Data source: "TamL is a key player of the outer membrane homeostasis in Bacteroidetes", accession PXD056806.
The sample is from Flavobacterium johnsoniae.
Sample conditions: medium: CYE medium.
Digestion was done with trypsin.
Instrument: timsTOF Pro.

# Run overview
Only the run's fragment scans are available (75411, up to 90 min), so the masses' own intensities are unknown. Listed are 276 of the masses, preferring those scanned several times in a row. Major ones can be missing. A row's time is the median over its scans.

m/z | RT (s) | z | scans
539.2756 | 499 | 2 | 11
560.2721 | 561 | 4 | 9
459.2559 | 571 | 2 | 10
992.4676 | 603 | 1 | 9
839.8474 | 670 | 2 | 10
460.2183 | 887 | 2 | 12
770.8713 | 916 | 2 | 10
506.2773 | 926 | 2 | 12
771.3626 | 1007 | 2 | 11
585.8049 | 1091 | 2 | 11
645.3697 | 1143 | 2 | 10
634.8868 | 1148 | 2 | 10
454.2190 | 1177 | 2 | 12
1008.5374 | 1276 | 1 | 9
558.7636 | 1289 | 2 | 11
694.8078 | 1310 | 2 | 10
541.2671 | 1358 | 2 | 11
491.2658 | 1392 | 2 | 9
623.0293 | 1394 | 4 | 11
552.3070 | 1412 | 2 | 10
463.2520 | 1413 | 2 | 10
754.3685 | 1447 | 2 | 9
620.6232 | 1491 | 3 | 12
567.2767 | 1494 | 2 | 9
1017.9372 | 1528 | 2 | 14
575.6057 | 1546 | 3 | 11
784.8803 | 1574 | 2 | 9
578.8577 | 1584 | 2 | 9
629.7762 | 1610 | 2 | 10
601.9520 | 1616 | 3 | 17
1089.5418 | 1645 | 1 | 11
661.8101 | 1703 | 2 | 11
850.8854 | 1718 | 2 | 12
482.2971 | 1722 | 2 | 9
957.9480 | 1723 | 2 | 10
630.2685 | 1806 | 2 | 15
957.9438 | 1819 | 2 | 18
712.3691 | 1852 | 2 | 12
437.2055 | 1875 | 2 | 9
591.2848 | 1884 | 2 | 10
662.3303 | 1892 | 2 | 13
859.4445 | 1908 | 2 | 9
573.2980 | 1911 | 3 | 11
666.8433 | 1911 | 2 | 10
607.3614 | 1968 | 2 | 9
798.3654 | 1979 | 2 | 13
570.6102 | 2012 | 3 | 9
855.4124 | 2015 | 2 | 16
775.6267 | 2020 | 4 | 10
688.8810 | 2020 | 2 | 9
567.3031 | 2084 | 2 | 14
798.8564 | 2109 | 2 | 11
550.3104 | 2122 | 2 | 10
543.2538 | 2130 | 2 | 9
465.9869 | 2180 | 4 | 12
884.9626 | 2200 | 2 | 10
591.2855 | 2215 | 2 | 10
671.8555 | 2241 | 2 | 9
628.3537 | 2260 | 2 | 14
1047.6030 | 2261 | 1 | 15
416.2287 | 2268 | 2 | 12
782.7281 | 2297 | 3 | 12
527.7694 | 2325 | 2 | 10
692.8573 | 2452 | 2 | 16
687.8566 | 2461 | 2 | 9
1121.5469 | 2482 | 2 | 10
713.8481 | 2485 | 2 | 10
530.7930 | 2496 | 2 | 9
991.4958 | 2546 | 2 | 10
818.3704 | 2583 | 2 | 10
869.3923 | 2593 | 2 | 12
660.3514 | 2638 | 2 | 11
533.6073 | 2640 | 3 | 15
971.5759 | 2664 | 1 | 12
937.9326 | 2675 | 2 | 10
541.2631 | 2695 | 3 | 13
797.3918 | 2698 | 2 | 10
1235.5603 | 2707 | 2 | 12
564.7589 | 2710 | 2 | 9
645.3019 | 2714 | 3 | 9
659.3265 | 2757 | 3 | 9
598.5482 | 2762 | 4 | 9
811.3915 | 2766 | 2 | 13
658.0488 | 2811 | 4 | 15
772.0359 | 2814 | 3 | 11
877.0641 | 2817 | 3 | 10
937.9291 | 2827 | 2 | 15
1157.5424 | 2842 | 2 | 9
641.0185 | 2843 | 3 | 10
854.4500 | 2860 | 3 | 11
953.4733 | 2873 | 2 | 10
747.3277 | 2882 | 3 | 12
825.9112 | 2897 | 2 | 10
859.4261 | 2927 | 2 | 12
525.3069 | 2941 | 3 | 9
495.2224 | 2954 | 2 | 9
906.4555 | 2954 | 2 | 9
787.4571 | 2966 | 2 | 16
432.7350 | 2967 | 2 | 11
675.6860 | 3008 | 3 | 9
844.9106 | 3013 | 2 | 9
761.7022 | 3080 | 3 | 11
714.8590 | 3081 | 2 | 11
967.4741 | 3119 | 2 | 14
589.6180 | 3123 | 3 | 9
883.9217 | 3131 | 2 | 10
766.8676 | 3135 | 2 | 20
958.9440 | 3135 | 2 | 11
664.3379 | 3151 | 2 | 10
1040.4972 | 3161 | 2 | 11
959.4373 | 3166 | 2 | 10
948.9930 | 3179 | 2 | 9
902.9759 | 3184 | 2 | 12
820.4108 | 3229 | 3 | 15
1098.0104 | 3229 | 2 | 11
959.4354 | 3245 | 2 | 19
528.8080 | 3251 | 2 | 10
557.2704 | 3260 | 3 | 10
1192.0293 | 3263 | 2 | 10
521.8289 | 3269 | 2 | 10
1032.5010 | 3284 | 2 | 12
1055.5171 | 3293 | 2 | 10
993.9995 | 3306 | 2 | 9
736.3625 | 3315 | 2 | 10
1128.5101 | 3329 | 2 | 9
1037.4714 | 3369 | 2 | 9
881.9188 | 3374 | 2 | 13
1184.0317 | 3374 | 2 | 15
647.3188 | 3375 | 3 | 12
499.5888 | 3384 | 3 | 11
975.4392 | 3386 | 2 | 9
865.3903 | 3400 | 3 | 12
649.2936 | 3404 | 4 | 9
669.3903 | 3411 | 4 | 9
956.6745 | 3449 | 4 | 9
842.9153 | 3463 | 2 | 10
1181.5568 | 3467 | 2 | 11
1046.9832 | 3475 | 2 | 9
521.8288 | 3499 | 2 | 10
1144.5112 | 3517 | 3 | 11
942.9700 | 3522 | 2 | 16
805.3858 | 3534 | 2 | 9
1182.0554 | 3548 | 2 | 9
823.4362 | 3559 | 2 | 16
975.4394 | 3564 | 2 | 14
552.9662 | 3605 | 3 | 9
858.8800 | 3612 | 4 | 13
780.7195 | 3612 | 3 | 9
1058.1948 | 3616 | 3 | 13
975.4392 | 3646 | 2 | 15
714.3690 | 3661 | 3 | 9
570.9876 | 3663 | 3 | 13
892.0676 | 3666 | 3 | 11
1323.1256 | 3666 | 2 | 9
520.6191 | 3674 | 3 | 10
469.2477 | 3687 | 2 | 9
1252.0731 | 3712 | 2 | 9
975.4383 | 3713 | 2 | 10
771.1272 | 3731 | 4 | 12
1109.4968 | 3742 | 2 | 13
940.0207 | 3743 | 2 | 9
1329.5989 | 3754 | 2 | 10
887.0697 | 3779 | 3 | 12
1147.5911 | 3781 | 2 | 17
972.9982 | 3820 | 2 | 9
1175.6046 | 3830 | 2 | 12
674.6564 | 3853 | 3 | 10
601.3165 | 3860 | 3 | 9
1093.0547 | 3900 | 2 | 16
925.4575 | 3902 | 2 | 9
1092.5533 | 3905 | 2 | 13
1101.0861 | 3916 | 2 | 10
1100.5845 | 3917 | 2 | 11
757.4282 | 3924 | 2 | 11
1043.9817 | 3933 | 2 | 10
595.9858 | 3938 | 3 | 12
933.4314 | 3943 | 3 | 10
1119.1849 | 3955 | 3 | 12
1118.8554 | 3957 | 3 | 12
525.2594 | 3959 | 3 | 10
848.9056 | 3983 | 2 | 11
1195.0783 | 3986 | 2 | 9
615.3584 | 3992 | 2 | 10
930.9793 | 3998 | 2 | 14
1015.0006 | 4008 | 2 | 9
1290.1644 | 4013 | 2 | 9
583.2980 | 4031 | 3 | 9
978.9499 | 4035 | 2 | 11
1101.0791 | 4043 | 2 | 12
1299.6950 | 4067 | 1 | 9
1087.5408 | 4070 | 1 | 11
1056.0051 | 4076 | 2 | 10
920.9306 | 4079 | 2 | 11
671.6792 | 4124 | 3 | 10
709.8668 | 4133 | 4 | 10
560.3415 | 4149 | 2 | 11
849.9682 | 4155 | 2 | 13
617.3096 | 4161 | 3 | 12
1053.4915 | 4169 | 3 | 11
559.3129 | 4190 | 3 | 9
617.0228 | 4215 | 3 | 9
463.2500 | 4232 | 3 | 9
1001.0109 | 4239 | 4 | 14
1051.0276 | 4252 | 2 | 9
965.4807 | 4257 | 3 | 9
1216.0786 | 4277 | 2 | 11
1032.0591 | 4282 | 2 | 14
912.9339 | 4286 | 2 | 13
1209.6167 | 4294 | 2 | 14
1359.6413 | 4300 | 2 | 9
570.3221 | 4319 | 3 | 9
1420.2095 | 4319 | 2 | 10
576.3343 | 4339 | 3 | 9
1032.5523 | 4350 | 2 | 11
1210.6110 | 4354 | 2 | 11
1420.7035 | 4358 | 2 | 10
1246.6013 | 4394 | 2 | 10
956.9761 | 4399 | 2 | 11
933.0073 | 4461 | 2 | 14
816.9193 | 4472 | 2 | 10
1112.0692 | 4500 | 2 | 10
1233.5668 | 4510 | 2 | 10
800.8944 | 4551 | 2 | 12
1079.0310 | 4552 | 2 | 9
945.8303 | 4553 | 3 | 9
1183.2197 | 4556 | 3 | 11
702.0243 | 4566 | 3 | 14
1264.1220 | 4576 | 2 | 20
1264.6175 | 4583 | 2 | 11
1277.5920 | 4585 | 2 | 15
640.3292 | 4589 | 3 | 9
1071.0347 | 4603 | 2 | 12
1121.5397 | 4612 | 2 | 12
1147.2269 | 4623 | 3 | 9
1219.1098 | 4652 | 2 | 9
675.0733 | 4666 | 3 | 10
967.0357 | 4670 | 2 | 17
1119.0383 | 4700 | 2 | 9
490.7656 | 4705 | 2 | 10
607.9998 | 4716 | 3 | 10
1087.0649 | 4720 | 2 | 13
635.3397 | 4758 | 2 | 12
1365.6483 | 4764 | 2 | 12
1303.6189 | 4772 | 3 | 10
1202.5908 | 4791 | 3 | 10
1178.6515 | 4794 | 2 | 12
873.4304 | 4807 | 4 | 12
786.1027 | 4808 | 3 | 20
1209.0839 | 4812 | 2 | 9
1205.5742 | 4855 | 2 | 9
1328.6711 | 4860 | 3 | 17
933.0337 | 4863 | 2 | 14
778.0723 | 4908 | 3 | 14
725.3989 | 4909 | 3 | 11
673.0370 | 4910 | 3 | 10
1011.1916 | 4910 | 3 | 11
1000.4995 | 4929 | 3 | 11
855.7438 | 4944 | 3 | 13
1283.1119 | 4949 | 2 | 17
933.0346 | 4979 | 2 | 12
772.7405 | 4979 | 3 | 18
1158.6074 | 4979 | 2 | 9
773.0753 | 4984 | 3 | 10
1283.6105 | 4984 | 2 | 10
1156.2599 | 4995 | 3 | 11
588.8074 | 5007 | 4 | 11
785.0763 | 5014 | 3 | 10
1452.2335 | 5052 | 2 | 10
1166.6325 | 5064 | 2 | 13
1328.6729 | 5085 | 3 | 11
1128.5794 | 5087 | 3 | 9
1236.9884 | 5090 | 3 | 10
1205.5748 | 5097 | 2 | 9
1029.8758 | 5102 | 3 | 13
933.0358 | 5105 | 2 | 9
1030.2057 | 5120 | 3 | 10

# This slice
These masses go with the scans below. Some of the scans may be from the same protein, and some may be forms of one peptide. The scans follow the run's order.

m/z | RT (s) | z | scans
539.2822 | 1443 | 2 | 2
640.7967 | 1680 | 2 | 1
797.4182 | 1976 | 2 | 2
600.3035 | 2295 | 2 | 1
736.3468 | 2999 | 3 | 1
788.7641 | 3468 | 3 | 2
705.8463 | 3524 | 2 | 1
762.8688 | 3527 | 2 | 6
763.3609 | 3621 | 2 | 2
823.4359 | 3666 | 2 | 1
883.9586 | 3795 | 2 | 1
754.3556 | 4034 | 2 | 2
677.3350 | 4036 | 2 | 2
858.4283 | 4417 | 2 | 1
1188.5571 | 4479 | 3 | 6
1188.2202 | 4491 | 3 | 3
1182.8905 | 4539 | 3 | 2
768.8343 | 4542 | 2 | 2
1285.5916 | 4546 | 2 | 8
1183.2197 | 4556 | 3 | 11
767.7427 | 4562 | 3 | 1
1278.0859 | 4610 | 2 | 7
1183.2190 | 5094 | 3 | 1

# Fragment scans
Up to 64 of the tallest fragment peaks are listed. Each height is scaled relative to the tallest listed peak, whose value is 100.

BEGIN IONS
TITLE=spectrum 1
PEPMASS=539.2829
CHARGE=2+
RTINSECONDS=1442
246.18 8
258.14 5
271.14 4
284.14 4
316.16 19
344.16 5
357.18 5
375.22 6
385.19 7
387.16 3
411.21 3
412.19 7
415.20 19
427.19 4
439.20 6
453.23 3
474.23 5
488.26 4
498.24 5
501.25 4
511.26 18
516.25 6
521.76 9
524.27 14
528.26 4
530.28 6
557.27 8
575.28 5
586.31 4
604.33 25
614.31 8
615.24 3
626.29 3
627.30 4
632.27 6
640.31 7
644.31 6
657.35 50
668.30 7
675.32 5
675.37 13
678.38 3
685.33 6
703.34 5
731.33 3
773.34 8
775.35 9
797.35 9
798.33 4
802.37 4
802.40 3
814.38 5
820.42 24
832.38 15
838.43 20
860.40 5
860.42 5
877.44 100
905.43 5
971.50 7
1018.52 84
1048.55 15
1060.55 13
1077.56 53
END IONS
Ranked matches: unknown

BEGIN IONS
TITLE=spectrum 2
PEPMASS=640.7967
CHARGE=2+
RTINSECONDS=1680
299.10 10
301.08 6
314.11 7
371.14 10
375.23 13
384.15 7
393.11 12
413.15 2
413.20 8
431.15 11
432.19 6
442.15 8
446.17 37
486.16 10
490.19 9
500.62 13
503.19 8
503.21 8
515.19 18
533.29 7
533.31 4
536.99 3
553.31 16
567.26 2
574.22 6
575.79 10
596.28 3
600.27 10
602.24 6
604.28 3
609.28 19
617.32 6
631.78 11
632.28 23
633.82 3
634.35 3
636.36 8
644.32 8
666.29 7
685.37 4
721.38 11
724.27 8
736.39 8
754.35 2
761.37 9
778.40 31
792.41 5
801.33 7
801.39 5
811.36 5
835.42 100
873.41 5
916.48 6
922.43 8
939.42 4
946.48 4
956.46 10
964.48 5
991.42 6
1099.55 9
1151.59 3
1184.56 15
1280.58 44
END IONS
Ranked matches:
* N[-17.0265]SNFGGSTSAISR - very low
* NSN[-17.0265]FGGSTSAISR - very low
Same sequence; the site is what is uncertain.
From: SusC-like TonB-dependent receptor (Fjoh_0403, A5FMY7), if the peptide is right
What each peak is under the best match:
| m/z | ion |
|---|---|
| 375.23 | y(3) |
| 533.31 | y(5) |
| 634.35 | y(6) |
| 721.38 | y(7) |
| 778.40 | y(8) |
| 835.42 | y(9) |
| 299.10 | b(3) |
| 446.17 | b(4) |
| 503.19 | b(5) |
| 617.32 | y(6)-NH3 |
| 761.37 | y(8)-NH3 |
| 964.48 | y(10)-H2O |
| 486.16 | b(5)-NH3 |
| 631.78 | p-H2O++ |
| 632.28 | p-NH3++ |
| 1280.58 | p |

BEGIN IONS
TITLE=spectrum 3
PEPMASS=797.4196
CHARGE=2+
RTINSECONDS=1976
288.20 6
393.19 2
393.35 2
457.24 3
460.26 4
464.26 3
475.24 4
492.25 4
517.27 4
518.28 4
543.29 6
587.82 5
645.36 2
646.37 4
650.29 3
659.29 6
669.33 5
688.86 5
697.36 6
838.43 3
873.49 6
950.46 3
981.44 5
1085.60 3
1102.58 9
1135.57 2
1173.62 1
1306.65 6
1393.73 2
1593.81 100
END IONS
Ranked matches:
* SLGYATQEVKGGDLR - very high
From: SusC-like TonB-dependent receptor (Fjoh_0403, A5FMY7)
What each peak is:
| m/z | ion |
|---|---|
| 288.20 | y(2) |
| 460.26 | y(4) |
| 517.27 | y(5) |
| 645.36 | y(6) |
| 873.49 | y(8) |
| 1102.58 | y(10) |
| 1173.62 | y(11) |
| 1393.73 | y(13) |
| 697.36 | y(13)++ |
| 492.25 | b(5) |
| 1306.65 | b(13) |
| 543.29 | y(10)-NH3++ |
| 688.86 | y(13)-NH3++ |
| 1593.81 | p |

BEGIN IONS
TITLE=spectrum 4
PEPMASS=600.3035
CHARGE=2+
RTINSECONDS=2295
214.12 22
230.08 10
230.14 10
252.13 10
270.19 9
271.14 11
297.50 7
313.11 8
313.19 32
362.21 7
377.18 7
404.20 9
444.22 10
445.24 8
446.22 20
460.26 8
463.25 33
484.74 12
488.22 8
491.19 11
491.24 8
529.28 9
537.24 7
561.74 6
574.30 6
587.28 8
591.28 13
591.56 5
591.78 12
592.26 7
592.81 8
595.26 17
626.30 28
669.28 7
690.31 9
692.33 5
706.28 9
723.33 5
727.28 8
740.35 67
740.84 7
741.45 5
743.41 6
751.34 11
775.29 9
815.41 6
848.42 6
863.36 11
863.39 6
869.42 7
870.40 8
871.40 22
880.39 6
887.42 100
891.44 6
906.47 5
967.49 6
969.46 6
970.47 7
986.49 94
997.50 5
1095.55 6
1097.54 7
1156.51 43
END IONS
Ranked matches:
* NVVFNYTNTK - very high
From: SusC-like TonB-dependent receptor (Fjoh_0403, A5FMY7)
What each peak is:
| m/z | ion |
|---|---|
| 362.21 | y(3) |
| 463.25 | y(4) |
| 626.30 | y(5) |
| 740.35 | y(6) |
| 887.42 | y(7) |
| 444.22 | y(7)++ |
| 986.49 | y(8) |
| 214.12 | b(2) |
| 313.19 | b(3) |
| 460.26 | b(4) |
| 574.30 | b(5) |
| 445.24 | y(4)-H2O |
| 446.22 | y(4)-NH3 |
| 723.33 | y(6)-NH3 |
| 869.42 | y(7)-H2O |
| 870.40 | y(7)-NH3 |
| 969.46 | y(8)-NH3 |
| 484.74 | y(8)-H2O++ |

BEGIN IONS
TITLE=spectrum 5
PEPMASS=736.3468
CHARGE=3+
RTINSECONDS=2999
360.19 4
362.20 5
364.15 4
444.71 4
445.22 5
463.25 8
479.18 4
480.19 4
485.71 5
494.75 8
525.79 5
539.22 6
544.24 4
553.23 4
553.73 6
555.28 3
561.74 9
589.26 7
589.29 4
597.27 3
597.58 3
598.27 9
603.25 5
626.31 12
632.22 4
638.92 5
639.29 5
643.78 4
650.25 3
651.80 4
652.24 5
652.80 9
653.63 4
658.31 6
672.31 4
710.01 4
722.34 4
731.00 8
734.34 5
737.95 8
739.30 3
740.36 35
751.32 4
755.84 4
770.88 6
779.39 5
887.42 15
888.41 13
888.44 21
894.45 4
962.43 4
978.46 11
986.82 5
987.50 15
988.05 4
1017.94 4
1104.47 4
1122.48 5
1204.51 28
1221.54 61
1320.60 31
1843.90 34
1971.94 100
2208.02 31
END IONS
Relative to scan 4, the neutral mass is about 1007.43 Da heavier. The peaks in common include that scan's y(3), y(4), y(5), y(6) and y(7). Shifted by that mass: scan 4's b(2) to 1221.54 (b(11) here), b(3) to 1320.60 (b(12) here).
Ranked matches:
* SFEDGNEKTNVVFNYTNTK - very high
From: SusC-like TonB-dependent receptor (Fjoh_0403, A5FMY7)
What each peak is:
| m/z | ion |
|---|---|
| 362.20 | y(3) |
| 463.25 | y(4) |
| 626.31 | y(5) |
| 740.36 | y(6) |
| 887.42 | y(7) |
| 779.39 | y(13)++ |
| 1843.90 | y(16) |
| 658.31 | y(17)+++ |
| 364.15 | b(3) |
| 479.18 | b(4) |
| 650.25 | b(6) |
| 1122.48 | b(10) |
| 561.74 | b(10)++ |
| 1221.54 | b(11) |
| 1320.60 | b(12) |
| 734.34 | b(13)++ |
| 722.34 | y(6)-H2O |
| 770.88 | y(13)-NH3++ |
| 978.46 | y(17)-NH3++ |
| 632.22 | b(6)-H2O |
| 1104.47 | b(10)-H2O |
| 553.23 | b(10)-NH3++ |
| 1204.51 | b(11)-NH3 |
| 651.80 | b(12)-H2O++ |

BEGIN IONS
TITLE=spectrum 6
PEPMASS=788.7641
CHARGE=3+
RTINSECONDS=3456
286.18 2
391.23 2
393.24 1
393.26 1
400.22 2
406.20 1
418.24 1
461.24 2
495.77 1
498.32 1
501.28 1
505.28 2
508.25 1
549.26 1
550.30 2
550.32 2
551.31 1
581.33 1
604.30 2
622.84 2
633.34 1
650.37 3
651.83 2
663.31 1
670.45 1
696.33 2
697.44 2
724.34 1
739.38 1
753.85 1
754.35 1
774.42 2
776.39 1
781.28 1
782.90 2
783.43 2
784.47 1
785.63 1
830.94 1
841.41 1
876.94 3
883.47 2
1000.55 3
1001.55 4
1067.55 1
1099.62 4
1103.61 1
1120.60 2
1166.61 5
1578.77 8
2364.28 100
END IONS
Ranked matches:
* RGLGITVSSEVVTGSPDKSTFVK - high
From: SusC-like TonB-dependent receptor (Fjoh_0403, A5FMY7)
What each peak is:
| m/z | ion |
|---|---|
| 581.33 | y(5) |
| 1166.61 | y(11) |
| 633.34 | y(12)++ |
| 697.44 | b(7) |
| 784.47 | b(8) |
| 1000.55 | b(10) |
| 1099.62 | b(11) |
| 650.37 | b(13)++ |
| 495.77 | y(9)-H2O++ |
| 883.47 | b(18)-H2O++ |
| 2364.28 | p |
| 1001.55 | b(10) isotope |

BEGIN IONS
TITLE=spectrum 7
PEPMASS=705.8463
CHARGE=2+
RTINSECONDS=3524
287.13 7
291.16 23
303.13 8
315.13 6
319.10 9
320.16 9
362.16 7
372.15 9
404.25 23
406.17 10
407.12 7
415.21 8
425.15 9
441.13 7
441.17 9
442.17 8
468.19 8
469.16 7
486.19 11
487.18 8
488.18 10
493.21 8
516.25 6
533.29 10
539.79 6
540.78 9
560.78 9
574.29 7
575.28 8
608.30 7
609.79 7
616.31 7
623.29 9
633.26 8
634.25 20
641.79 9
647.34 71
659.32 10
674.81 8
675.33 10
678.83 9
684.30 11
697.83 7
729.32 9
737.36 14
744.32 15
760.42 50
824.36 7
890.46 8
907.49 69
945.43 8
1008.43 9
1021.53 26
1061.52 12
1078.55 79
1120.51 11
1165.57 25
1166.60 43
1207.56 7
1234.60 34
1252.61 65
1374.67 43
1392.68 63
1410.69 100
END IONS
Ranked matches:
* GTSSGNFLNELSGK - very high
From: SusC-like TonB-dependent receptor (Fjoh_0403, A5FMY7)
What each peak is:
| m/z | ion |
|---|---|
| 291.16 | y(3) |
| 404.25 | y(4) |
| 533.29 | y(5) |
| 647.34 | y(6) |
| 760.42 | y(7) |
| 907.49 | y(8) |
| 1021.53 | y(9) |
| 1078.55 | y(10) |
| 539.79 | y(10)++ |
| 1165.57 | y(11) |
| 1252.61 | y(12) |
| 1120.51 | b(11) |
| 1207.56 | b(12) |
| 890.46 | y(8)-NH3 |
| 1061.52 | y(10)-NH3 |
| 574.29 | y(11)-H2O++ |
| 1234.60 | y(12)-H2O |
| 315.13 | b(4)-H2O |
| 372.15 | b(5)-H2O |
| 486.19 | b(6)-H2O |
| 487.18 | b(6)-NH3 |
| 633.26 | b(7)-H2O |
| 634.25 | b(7)-NH3 |
| 1410.69 | p |
| 406.17 | int(SGNF) |

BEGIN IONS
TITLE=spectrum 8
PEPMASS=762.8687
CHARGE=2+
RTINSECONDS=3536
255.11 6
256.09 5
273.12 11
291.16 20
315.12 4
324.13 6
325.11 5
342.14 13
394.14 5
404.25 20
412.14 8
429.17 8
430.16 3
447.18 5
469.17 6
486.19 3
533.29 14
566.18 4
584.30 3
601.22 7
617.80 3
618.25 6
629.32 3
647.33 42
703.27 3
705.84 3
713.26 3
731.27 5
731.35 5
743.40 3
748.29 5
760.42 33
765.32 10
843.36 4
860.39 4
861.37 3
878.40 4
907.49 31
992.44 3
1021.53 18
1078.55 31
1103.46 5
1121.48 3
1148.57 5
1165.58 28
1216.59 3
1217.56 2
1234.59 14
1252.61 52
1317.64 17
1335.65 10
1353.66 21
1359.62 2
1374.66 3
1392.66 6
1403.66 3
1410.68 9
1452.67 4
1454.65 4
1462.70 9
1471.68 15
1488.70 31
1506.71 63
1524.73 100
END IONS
Compared with scan 7, this peptide measures about 114.04 Da heavier. Recurring here: scan 7's y(5), y(6), y(7), y(8), y(9), y(10), y(11) and y(12).
Ranked matches:
* NGTSSGNFLNELSGK - very high
From: SusC-like TonB-dependent receptor (Fjoh_0403, A5FMY7)
What each peak is:
| m/z | ion |
|---|---|
| 291.16 | y(3) |
| 404.25 | y(4) |
| 533.29 | y(5) |
| 647.33 | y(6) |
| 760.42 | y(7) |
| 907.49 | y(8) |
| 1021.53 | y(9) |
| 1078.55 | y(10) |
| 1165.58 | y(11) |
| 1252.61 | y(12) |
| 1353.66 | y(13) |
| 1410.68 | y(14) |
| 705.84 | y(14)++ |
| 273.12 | b(3) |
| 447.18 | b(5) |
| 618.25 | b(7) |
| 765.32 | b(8) |
| 878.40 | b(9) |
| 992.44 | b(10) |
| 1121.48 | b(11) |
| 629.32 | y(6)-H2O |
| 1148.57 | y(11)-NH3 |
| 1335.65 | y(13)-H2O |
| 1392.66 | y(14)-H2O |
| 255.11 | b(3)-H2O |
| 256.09 | b(3)-NH3 |
| 342.14 | b(4)-H2O |
| 429.17 | b(5)-H2O |
| 430.16 | b(5)-NH3 |
| 486.19 | b(6)-H2O |
| 601.22 | b(7)-NH3 |
| 748.29 | b(8)-NH3 |
| 860.39 | b(9)-H2O |
| 861.37 | b(9)-NH3 |
| 1103.46 | b(11)-H2O |
| 1524.73 | p |

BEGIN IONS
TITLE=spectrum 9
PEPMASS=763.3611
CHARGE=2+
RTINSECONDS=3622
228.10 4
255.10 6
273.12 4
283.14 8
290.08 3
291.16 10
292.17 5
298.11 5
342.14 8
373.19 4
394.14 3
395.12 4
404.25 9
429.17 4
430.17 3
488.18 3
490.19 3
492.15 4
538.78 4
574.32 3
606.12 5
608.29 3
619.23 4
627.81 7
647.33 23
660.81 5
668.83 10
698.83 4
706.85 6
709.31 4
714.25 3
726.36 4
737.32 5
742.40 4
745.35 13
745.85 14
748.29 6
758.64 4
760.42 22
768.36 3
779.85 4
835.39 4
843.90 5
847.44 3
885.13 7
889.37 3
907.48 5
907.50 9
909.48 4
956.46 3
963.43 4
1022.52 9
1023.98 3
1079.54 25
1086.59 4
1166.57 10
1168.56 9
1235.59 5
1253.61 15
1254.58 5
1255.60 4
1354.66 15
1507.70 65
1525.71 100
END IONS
Relative to scan 8, the neutral mass is about 0.98 Da heavier. Shared peaks include scan 8's b(3), y(3), y(4), y(6), y(7) and y(8). Moved by the same mass: scan 8's b(7) to 619.23, y(9) to 1022.52, y(10) to 1079.54, y(11) to 1166.57, y(12) to 1253.61.
Ranked matches:
* NGTSSGN[+0.9840]FLNELSGK - very high
From: SusC-like TonB-dependent receptor (Fjoh_0403, A5FMY7)
What each peak is:
| m/z | ion |
|---|---|
| 291.16 | y(3) |
| 404.25 | y(4) |
| 647.33 | y(6) |
| 760.42 | y(7) |
| 907.48 | y(8) |
| 1022.52 | y(9) |
| 1079.54 | y(10) |
| 1166.57 | y(11) |
| 1253.61 | y(12) |
| 1354.66 | y(13) |
| 273.12 | b(3) |
| 619.23 | b(7) |
| 742.40 | y(7)-H2O |
| 1235.59 | y(12)-H2O |
| 668.83 | y(13)-H2O++ |
| 255.10 | b(3)-H2O |
| 342.14 | b(4)-H2O |
| 429.17 | b(5)-H2O |
| 748.29 | b(8)-H2O |
| 1525.71 | p |

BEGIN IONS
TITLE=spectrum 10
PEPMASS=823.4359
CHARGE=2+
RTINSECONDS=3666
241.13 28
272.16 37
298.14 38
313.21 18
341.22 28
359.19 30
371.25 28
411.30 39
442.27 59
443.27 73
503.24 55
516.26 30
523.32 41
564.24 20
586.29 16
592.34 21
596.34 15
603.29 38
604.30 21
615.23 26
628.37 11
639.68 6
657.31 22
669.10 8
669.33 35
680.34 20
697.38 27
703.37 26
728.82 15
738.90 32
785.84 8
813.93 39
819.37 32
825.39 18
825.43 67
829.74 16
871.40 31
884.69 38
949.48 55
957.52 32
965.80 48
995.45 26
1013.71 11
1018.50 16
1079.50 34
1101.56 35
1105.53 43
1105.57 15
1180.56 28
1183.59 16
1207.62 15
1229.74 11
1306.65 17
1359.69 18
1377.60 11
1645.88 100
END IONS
Ranked matches:
* GLGITVSSEVVTGSPDK - very high
From: SusC-like TonB-dependent receptor (Fjoh_0403, A5FMY7)
What each peak is:
| m/z | ion |
|---|---|
| 359.19 | y(3) |
| 503.24 | y(5) |
| 604.30 | y(6) |
| 703.37 | y(7) |
| 1018.50 | y(10) |
| 1105.53 | y(11) |
| 341.22 | b(4) |
| 442.27 | b(5) |
| 628.37 | b(7) |
| 586.29 | y(6)-H2O |
| 523.32 | b(6)-H2O |
| 697.38 | b(8)-H2O |

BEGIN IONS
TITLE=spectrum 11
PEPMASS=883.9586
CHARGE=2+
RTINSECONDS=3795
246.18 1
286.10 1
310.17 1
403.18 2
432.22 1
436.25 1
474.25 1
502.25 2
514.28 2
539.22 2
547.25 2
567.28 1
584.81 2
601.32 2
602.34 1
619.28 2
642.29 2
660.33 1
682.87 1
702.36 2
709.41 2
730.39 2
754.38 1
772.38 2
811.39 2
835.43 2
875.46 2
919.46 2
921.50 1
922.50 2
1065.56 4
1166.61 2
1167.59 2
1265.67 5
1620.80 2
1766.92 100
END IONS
Relative to scan 6, the neutral mass is about 597.37 Da lighter. Shared peaks include that scan's y(11). Shifted by that mass: that scan's b(10) to 403.18 (b(4) here), b(11) to 502.25 (b(5) here).
Ranked matches:
* VSSEVVTGSPDKSTFVK - very high
From: SusC-like TonB-dependent receptor (Fjoh_0403, A5FMY7)
What each peak is:
| m/z | ion |
|---|---|
| 246.18 | y(2) |
| 709.41 | y(6) |
| 921.50 | y(8) |
| 1065.56 | y(10) |
| 1166.61 | y(11) |
| 1265.67 | y(12) |
| 682.87 | y(13)++ |
| 403.18 | b(4) |
| 502.25 | b(5) |
| 601.32 | b(6) |
| 702.36 | b(7) |
| 1620.80 | b(16) |
| 584.81 | b(12)-H2O++ |
| 474.25 | a(5) |
| 875.46 | p-NH3++ |
| 1766.92 | p |

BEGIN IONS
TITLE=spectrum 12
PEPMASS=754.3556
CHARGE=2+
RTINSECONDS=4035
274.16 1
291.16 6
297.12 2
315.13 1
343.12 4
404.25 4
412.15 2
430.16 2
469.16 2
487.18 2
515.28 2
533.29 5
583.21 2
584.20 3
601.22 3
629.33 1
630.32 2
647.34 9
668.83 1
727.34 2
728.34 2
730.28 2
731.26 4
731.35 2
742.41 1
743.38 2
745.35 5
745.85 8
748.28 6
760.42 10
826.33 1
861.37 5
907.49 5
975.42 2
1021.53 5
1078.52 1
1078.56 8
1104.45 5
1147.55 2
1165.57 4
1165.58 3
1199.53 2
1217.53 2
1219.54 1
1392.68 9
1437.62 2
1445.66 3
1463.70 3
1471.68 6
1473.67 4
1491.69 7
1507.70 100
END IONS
Against scan 8, the neutral mass is about 17.03 Da lighter. Recurring here: that scan's y(4), y(5), y(6), y(7), y(8), y(9), y(10) and y(11). Shifted by that mass: scan 8's b(5) to 430.16, b(7) to 601.22, b(8) to 748.28, b(9) to 861.37, b(10) to 975.42.
Ranked matches:
* N[-17.0265]GTSSGNFLNELSGK - moderate
From: SusC-like TonB-dependent receptor (Fjoh_0403, A5FMY7), if the peptide is right
What each peak is:
| m/z | ion |
|---|---|
| 291.16 | y(3) |
| 404.25 | y(4) |
| 533.29 | y(5) |
| 647.34 | y(6) |
| 760.42 | y(7) |
| 907.49 | y(8) |
| 1021.53 | y(9) |
| 1078.56 | y(10) |
| 1165.58 | y(11) |
| 343.12 | b(4) |
| 430.16 | b(5) |
| 487.18 | b(6) |
| 601.22 | b(7) |
| 748.28 | b(8) |
| 861.37 | b(9) |
| 975.42 | b(10) |
| 1104.45 | b(11) |
| 1217.53 | b(12) |
| 515.28 | y(5)-H2O |
| 629.33 | y(6)-H2O |
| 630.32 | y(6)-NH3 |
| 742.41 | y(7)-H2O |
| 743.38 | y(7)-NH3 |
| 1147.55 | y(11)-H2O |
| 668.83 | y(13)-NH3++ |
| 1392.68 | y(14)-H2O |
| 412.15 | b(5)-H2O |
| 469.16 | b(6)-H2O |
| 583.21 | b(7)-H2O |
| 584.20 | b(7)-NH3 |
| 730.28 | b(8)-H2O |
| 731.26 | b(8)-NH3 |
| 1199.53 | b(12)-H2O |
| 315.13 | a(4) |
| 745.35 | p-H2O++ |
| 745.85 | p-NH3++ |
| 1507.70 | p |

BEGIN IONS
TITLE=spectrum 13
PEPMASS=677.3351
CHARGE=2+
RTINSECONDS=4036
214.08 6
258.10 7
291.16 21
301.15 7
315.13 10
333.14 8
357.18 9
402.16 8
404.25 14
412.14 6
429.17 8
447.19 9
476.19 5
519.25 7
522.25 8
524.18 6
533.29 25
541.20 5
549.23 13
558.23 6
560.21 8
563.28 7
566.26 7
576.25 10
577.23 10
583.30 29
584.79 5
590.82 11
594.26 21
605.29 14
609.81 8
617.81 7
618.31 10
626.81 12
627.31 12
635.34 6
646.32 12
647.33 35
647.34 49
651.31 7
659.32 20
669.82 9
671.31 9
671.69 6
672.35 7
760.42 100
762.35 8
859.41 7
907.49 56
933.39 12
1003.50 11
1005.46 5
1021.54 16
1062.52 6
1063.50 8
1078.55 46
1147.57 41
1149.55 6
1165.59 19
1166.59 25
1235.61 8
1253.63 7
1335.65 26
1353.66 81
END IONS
Relative to scan 7, this peptide measures about 57.02 Da lighter. The peaks in common include scan 7's y(4), y(5), y(6), y(7), y(8), y(9), y(10) and y(11). Moved by the same mass: that scan's b(11) to 1063.50 (b(10) here).
Ranked matches:
* TSSGNFLNELSGK - very high
From: SusC-like TonB-dependent receptor (Fjoh_0403, A5FMY7)
What each peak is:
| m/z | ion |
|---|---|
| 291.16 | y(3) |
| 404.25 | y(4) |
| 533.29 | y(5) |
| 647.34 | y(6) |
| 760.42 | y(7) |
| 907.49 | y(8) |
| 1021.54 | y(9) |
| 1078.55 | y(10) |
| 1165.59 | y(11) |
| 583.30 | y(11)++ |
| 626.81 | y(12)++ |
| 333.14 | b(4) |
| 447.19 | b(5) |
| 594.26 | b(6) |
| 1063.50 | b(10) |
| 1147.57 | y(11)-H2O |
| 1235.61 | y(12)-NH3 |
| 617.81 | y(12)-H2O++ |
| 618.31 | y(12)-NH3++ |
| 315.13 | b(4)-H2O |
| 429.17 | b(5)-H2O |
| 576.25 | b(6)-H2O |
| 577.23 | b(6)-NH3 |
| 933.39 | b(9)-NH3 |
| 1353.66 | p |
| 357.18 | int(LNE) |
| 627.31 | y(12)++ isotope |
| 1166.59 | y(11) isotope |

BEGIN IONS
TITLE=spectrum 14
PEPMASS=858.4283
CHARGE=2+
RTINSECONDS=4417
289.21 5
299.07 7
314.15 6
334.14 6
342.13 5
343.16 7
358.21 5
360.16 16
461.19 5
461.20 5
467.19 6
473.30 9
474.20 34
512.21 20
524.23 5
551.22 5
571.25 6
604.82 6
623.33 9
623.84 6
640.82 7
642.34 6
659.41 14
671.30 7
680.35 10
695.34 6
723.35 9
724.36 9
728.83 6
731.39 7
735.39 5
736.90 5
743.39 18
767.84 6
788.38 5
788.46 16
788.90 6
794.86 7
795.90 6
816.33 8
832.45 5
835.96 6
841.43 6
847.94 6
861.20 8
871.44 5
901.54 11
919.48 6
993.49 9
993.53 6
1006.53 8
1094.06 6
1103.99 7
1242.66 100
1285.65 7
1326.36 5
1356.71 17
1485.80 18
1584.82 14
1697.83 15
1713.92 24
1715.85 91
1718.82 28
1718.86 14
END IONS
Ranked matches:
* MDINPEDIESVNVLK - very high
From: SusC-like TonB-dependent receptor (Fjoh_0403, A5FMY7)
What each peak is:
| m/z | ion |
|---|---|
| 473.30 | y(4) |
| 659.41 | y(6) |
| 788.46 | y(7) |
| 901.54 | y(8) |
| 1242.66 | y(11) |
| 1356.71 | y(12) |
| 735.39 | y(13)++ |
| 1584.82 | y(14) |
| 360.16 | b(3) |
| 474.20 | b(4) |
| 571.25 | b(5) |
| 1715.85 | p |
| 342.13 | int(PED) |
| 343.16 | int(DIN) |

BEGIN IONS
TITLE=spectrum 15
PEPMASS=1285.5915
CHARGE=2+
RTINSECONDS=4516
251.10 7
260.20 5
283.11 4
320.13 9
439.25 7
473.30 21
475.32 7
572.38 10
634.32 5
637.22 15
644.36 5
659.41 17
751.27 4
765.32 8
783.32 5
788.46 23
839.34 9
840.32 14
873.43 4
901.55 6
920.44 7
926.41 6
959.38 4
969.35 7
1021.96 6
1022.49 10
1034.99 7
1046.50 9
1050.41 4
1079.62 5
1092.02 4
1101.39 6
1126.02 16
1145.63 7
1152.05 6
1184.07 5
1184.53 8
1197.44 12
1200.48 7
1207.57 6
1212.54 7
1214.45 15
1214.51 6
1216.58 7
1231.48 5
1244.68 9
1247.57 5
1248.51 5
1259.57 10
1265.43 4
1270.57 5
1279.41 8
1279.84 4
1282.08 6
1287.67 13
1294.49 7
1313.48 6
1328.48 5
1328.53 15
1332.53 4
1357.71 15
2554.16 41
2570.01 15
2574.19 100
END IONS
Relative to scan 14, this peptide measures about 854.33 Da heavier. Shared peaks include scan 14's y(4), y(6), y(7) and y(8). Shifted by that mass: that scan's b(4) to 1328.53 (b(12) here).
Ranked matches:
* GFDYGNNAM[+15.9949]DINPEDIESVNVLK - high
From: SusC-like TonB-dependent receptor (Fjoh_0403, A5FMY7)
What each peak is:
| m/z | ion |
|---|---|
| 260.20 | y(2) |
| 473.30 | y(4) |
| 572.38 | y(5) |
| 659.41 | y(6) |
| 788.46 | y(7) |
| 901.55 | y(8) |
| 1126.02 | y(20)++ |
| 320.13 | b(3) |
| 839.34 | b(8) |
| 1101.39 | b(10) |
| 1328.53 | b(12) |
| 637.22 | b(6)-NH3 |
| 751.27 | b(7)-NH3 |
| 969.35 | b(9)-NH3 |
| 1197.44 | b(11)-NH3 |

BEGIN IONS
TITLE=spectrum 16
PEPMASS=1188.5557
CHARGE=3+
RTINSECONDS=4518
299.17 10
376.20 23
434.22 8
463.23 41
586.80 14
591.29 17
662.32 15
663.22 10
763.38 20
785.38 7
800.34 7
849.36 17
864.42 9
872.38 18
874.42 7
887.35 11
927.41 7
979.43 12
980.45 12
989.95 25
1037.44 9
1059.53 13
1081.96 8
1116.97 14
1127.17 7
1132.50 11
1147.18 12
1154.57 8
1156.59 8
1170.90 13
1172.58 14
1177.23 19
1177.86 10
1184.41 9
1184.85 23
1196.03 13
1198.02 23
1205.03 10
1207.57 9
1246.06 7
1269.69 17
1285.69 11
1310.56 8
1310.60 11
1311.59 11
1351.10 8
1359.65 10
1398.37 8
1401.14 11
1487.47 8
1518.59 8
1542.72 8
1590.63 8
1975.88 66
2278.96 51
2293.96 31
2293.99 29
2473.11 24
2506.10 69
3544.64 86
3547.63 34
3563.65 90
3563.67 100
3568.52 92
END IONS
Ranked matches:
* AIGQSNEM[+15.9949]LIVIDGMPINN[+0.9840]GNNTNDGTTAQSSGGR - low
* AIGQSNEM[+15.9949]LIVIDGMPINNGN[+0.9840]NTNDGTTAQSSGGR - very low
* AIGQSNEM[+15.9949]LIVIDGMPIN[+0.9840]NGNNTNDGTTAQSSGGR - very low
* AIGQSNEM[+15.9949]LIVIDGMPINNGNN[+0.9840]TNDGTTAQSSGGR - very low
Same sequence; the site is what is uncertain.
From: SusC-like TonB-dependent receptor (Fjoh_0403, A5FMY7)
What each peak is under the best match:
| m/z | ion |
|---|---|
| 376.20 | y(4) |
| 463.23 | y(5) |
| 591.29 | y(6) |
| 662.32 | y(7) |
| 763.38 | y(8) |
| 864.42 | y(9) |
| 1975.88 | y(20) |
| 2278.96 | y(23) |
| 1246.06 | y(25)++ |
| 1285.69 | b(12) |
| 1132.50 | y(12)-H2O |
| 979.43 | y(20)-H2O++ |
| 2473.11 | y(25)-H2O |
| 3563.65 | p |

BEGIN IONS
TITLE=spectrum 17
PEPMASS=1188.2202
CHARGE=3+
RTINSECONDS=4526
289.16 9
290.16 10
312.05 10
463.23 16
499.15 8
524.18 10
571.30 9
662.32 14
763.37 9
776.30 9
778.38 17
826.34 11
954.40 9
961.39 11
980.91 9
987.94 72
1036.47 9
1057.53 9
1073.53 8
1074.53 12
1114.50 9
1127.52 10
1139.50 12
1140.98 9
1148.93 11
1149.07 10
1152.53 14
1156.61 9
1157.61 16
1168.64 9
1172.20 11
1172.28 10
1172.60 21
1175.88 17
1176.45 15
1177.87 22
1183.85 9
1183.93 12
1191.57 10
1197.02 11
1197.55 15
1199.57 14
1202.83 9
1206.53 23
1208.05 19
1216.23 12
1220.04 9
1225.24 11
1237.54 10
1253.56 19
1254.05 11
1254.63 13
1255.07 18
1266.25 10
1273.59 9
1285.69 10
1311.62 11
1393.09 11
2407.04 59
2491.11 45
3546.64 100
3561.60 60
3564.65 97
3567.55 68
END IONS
Ranked matches:
* AIGQSNEM[+15.9949]LIVIDGMPINNGNNTNDGTTAQSSGGR - high
* AIGQSNEMLIVIDGM[+15.9949]PINNGNNTNDGTTAQSSGGR - very low
Same sequence; the site is what is uncertain.
From: SusC-like TonB-dependent receptor (Fjoh_0403, A5FMY7)
What each peak is under the best match:
| m/z | ion |
|---|---|
| 289.16 | y(3) |
| 463.23 | y(5) |
| 662.32 | y(7) |
| 763.37 | y(8) |
| 1036.47 | y(11) |
| 987.94 | y(20)++ |
| 1139.50 | y(23)++ |
| 1073.53 | b(10) |
| 1172.60 | b(11) |
| 1285.69 | b(12) |

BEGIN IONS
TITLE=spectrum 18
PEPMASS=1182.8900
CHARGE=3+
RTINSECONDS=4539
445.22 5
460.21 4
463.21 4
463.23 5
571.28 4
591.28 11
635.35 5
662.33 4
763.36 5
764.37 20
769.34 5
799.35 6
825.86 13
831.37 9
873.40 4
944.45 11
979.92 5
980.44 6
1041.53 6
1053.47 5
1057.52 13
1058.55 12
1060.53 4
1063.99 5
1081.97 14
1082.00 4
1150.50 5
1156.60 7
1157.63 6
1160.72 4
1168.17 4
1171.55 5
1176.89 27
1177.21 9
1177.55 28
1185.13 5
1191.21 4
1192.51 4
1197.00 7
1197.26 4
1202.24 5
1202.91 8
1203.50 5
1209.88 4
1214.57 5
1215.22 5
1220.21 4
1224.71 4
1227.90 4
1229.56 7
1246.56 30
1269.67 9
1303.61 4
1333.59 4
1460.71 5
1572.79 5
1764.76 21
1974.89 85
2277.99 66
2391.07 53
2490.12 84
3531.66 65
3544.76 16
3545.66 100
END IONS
Compared with scan 17, this peptide measures about 15.99 Da lighter. Recurring here: scan 17's y(5), y(7) and y(8). Shifted by that mass: that scan's b(10) to 1057.52, b(11) to 1156.60.
Ranked matches:
* AIGQSNEMLIVIDGMPINNGNNTNDGTTAQSSGGR - high
From: SusC-like TonB-dependent receptor (Fjoh_0403, A5FMY7)
What each peak is:
| m/z | ion |
|---|---|
| 463.23 | y(5) |
| 591.28 | y(6) |
| 662.33 | y(7) |
| 763.36 | y(8) |
| 1150.50 | y(12) |
| 825.86 | y(17)++ |
| 1764.76 | y(18) |
| 1974.89 | y(20) |
| 1053.47 | y(21)++ |
| 1081.97 | y(22)++ |
| 2277.99 | y(23) |
| 2391.07 | y(24) |
| 2490.12 | y(25) |
| 571.28 | b(6) |
| 831.37 | b(8) |
| 944.45 | b(9) |
| 1057.52 | b(10) |
| 1156.60 | b(11) |
| 1269.67 | b(12) |
| 1572.79 | b(15) |
| 445.22 | y(5)-H2O |
| 1176.89 | p-H2O+++ |
| 1177.21 | p-NH3+++ |
| 1177.55 | p-NH3+++ isotope |

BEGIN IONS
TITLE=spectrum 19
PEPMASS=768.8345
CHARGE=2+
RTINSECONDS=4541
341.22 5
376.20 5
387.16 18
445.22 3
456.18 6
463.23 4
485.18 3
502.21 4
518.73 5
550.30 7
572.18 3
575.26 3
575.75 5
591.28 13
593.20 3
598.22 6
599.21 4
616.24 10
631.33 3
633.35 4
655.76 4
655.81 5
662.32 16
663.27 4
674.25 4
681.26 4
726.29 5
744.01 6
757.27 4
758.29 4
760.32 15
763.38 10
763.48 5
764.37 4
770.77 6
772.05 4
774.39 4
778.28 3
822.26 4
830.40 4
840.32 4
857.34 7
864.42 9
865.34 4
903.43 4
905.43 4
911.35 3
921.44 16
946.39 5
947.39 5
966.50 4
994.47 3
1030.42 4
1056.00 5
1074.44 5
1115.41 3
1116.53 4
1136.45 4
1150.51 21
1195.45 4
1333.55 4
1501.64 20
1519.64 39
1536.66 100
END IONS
Relative to scan 18, the neutral mass is about 2009.99 Da lighter. Shared peaks include scan 18's y(5), y(6), y(7) and y(12).
Ranked matches:
* GNNTNDGTTAQSSGGR - very high
From: SusC-like TonB-dependent receptor (Fjoh_0403, A5FMY7)
What each peak is:
| m/z | ion |
|---|---|
| 376.20 | y(4) |
| 463.23 | y(5) |
| 591.28 | y(6) |
| 662.32 | y(7) |
| 763.38 | y(8) |
| 864.42 | y(9) |
| 921.44 | y(10) |
| 518.73 | y(11)++ |
| 1150.51 | y(12) |
| 575.75 | y(12)++ |
| 387.16 | b(4) |
| 616.24 | b(6) |
| 946.39 | b(10) |
| 1074.44 | b(11) |
| 445.22 | y(5)-H2O |
| 903.43 | y(10)-H2O |
| 598.22 | b(6)-H2O |
| 599.21 | b(6)-NH3 |
| 757.27 | b(8)-NH3 |
| 857.34 | b(9)-H2O |
| 760.32 | p-NH3++ |
| 1536.66 | p |
| 947.39 | b(10) isotope |

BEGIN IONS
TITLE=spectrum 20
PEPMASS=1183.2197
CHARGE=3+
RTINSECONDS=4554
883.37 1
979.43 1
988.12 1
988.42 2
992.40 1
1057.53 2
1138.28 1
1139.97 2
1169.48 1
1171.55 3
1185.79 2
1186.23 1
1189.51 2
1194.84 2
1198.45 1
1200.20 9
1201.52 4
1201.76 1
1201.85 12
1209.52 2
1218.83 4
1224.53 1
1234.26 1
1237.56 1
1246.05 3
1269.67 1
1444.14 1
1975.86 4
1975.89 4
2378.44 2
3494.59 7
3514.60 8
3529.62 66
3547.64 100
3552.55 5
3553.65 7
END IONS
Ranked matches:
* AIGQSNEMLIVIDGMPINN[+0.9840]GNNTNDGTTAQSSGGR - very low
* AIGQSNEMLIVIDGMPINNGNN[+0.9840]TNDGTTAQSSGGR - very low
* AIGQSNEMLIVIDGMPINNGN[+0.9840]NTNDGTTAQSSGGR - very low
* AIGQSNEMLIVIDGMPINNGNNTN[+0.9840]DGTTAQSSGGR - very low
Same sequence; the site is what is uncertain.
From: SusC-like TonB-dependent receptor (Fjoh_0403, A5FMY7), if the peptide is right
What each peak is under the best match:
| m/z | ion |
|---|---|
| 883.37 | y(18)++ |
| 1975.86 | y(20) |
| 988.42 | y(20)++ |
| 1139.97 | y(23)++ |
| 1246.05 | y(25)++ |
| 1057.53 | b(10) |
| 1269.67 | b(12) |
| 979.43 | y(20)-H2O++ |
| 3547.64 | p |

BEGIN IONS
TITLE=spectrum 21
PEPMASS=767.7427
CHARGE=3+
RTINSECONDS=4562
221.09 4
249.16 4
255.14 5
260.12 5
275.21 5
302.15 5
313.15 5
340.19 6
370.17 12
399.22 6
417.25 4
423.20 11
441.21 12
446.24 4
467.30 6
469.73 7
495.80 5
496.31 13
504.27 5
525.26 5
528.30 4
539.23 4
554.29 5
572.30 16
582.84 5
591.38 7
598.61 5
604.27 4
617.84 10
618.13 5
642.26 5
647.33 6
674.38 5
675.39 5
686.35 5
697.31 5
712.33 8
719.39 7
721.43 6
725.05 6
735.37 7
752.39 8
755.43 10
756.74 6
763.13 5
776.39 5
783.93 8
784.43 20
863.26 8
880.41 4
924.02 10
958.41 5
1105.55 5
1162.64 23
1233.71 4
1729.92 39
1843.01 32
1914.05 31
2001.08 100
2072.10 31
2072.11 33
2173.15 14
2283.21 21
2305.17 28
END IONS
Ranked matches:
* GATASALYGYLAGN[+0.9840]GVLMITTKK - high
From: SusC-like TonB-dependent receptor (Fjoh_0403, A5FMY7)
What each peak is:
| m/z | ion |
|---|---|
| 275.21 | y(2) |
| 721.43 | y(6) |
| 467.30 | y(8)++ |
| 1162.64 | y(11) |
| 755.43 | y(14)++ |
| 783.93 | y(15)++ |
| 1729.92 | y(16) |
| 1843.01 | y(17) |
| 1914.05 | y(18) |
| 2001.08 | y(19) |
| 2072.11 | y(20) |
| 2173.15 | y(21) |
| 725.05 | y(21)+++ |
| 572.30 | b(7) |
| 735.37 | b(8) |
| 370.17 | b(5)-H2O |
| 441.21 | b(6)-H2O |
| 554.29 | b(7)-H2O |

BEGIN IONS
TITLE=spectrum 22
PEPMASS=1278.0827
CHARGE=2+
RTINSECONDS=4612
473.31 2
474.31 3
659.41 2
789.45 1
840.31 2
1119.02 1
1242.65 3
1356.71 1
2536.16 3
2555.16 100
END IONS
Ranked matches:
* GFDYGN[+0.9840]NAMDINPEDIESVNVLK - very low
* GFDYGNN[+0.9840]AMDINPEDIESVNVLK - very low
Same sequence; the site is what is uncertain.
From: SusC-like TonB-dependent receptor (Fjoh_0403, A5FMY7), if the peptide is right
What each peak is under the best match:
| m/z | ion |
|---|---|
| 473.31 | y(4) |
| 659.41 | y(6) |
| 1242.65 | y(11) |
| 1356.71 | y(12) |
| 840.31 | b(8) |
| 2555.16 | p |

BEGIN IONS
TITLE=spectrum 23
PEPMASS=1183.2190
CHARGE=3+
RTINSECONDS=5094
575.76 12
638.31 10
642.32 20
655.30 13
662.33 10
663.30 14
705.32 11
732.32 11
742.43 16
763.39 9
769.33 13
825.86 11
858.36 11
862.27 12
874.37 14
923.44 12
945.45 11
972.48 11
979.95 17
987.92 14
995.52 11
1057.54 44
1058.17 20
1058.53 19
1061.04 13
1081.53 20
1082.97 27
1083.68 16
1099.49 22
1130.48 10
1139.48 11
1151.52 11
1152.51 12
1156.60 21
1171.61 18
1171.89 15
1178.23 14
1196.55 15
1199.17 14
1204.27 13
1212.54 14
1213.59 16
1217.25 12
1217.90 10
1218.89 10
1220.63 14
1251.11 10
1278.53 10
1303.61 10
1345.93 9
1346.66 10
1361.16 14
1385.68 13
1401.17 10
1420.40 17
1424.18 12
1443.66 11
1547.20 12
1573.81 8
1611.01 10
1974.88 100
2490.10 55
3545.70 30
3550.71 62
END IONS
Ranked matches:
* AIGQSNEMLIVIDGMPINNGNNTNDGTTAQSSGGR with an M+1 precursor - very low
* AIGQSNEMLIVIDGMPINNGNNTNDGTTAQSSGGR[+0.9840] - very low
From: SusC-like TonB-dependent receptor (Fjoh_0403, A5FMY7), if the peptide is right
What each peak is under the best match:
| m/z | ion |
|---|---|
| 662.33 | y(7) |
| 575.76 | y(12)++ |
| 825.86 | y(17)++ |
| 1974.88 | y(20) |
| 1139.48 | y(23)++ |
| 2490.10 | y(25) |
| 1424.18 | y(28)++ |
| 1057.54 | b(10) |
| 1156.60 | b(11) |
| 874.37 | y(18)-NH3++ |
| 1130.48 | y(23)-H2O++ |

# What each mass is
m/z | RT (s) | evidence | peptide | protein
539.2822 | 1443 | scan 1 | unassigned | -
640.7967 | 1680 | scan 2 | N[-17.0265]SNFGGSTSAISR (only a guess) | SusC-like TonB-dependent receptor (A5FMY7), if the peptide is right
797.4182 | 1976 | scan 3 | SLGYATQEVKGGDLR | SusC-like TonB-dependent receptor (A5FMY7)
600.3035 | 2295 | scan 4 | NVVFNYTNTK | SusC-like TonB-dependent receptor (A5FMY7)
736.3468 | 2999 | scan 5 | SFEDGNEKTNVVFNYTNTK | SusC-like TonB-dependent receptor (A5FMY7)
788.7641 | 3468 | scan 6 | RGLGITVSSEVVTGSPDKSTFVK | SusC-like TonB-dependent receptor (A5FMY7)
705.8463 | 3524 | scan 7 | GTSSGNFLNELSGK | SusC-like TonB-dependent receptor (A5FMY7)
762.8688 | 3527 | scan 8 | NGTSSGNFLNELSGK | SusC-like TonB-dependent receptor (A5FMY7)
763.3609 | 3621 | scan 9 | NGTSSGN[+0.9840]FLNELSGK | SusC-like TonB-dependent receptor (A5FMY7)
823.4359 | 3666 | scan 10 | GLGITVSSEVVTGSPDK | SusC-like TonB-dependent receptor (A5FMY7)
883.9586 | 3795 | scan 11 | VSSEVVTGSPDKSTFVK | SusC-like TonB-dependent receptor (A5FMY7)
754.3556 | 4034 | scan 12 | N[-17.0265]GTSSGNFLNELSGK (uncertain) | SusC-like TonB-dependent receptor (A5FMY7), if the peptide is right
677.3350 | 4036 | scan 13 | TSSGNFLNELSGK | SusC-like TonB-dependent receptor (A5FMY7)
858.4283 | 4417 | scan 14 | MDINPEDIESVNVLK | SusC-like TonB-dependent receptor (A5FMY7)
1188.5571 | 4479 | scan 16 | AIGQSNEM[+15.9949]LIVIDGMPINN[+0.9840]GNNTNDGTTAQSSGGR (site uncertain) | SusC-like TonB-dependent receptor (A5FMY7)
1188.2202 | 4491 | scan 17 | AIGQSNEM[+15.9949]LIVIDGMPINNGNNTNDGTTAQSSGGR (site uncertain) | SusC-like TonB-dependent receptor (A5FMY7)
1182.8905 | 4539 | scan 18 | AIGQSNEMLIVIDGMPINNGNNTNDGTTAQSSGGR | SusC-like TonB-dependent receptor (A5FMY7)
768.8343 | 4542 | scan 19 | GNNTNDGTTAQSSGGR | SusC-like TonB-dependent receptor (A5FMY7)
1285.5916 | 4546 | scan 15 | GFDYGNNAM[+15.9949]DINPEDIESVNVLK | SusC-like TonB-dependent receptor (A5FMY7)
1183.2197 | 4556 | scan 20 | AIGQSNEMLIVIDGMPINN[+0.9840]GNNTNDGTTAQSSGGR (only a guess) | SusC-like TonB-dependent receptor (A5FMY7), if the peptide is right
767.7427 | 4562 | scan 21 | GATASALYGYLAGN[+0.9840]GVLMITTKK | SusC-like TonB-dependent receptor (A5FMY7)
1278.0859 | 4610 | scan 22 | GFDYGN[+0.9840]NAMDINPEDIESVNVLK (only a guess) | SusC-like TonB-dependent receptor (A5FMY7), if the peptide is right
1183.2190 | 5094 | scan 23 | AIGQSNEMLIVIDGMPINNGNNTNDGTTAQSSGGR with an M+1 precursor (only a guess) | SusC-like TonB-dependent receptor (A5FMY7), if the peptide is right

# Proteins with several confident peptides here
- Scans 3, 4, 5, 6, 7, 8, 9, 10, 11, 13, 14, 15, 16, 17, 18, 19 and 21: 14 peptides of SusC-like TonB-dependent receptor (Fjoh_0403, A5FMY7). These scans cover residues 118-147, 172-252, 257-279 and 368-386 of its 1083 residues. Scans 2, 12, 20, 22 and 23 may belong here too.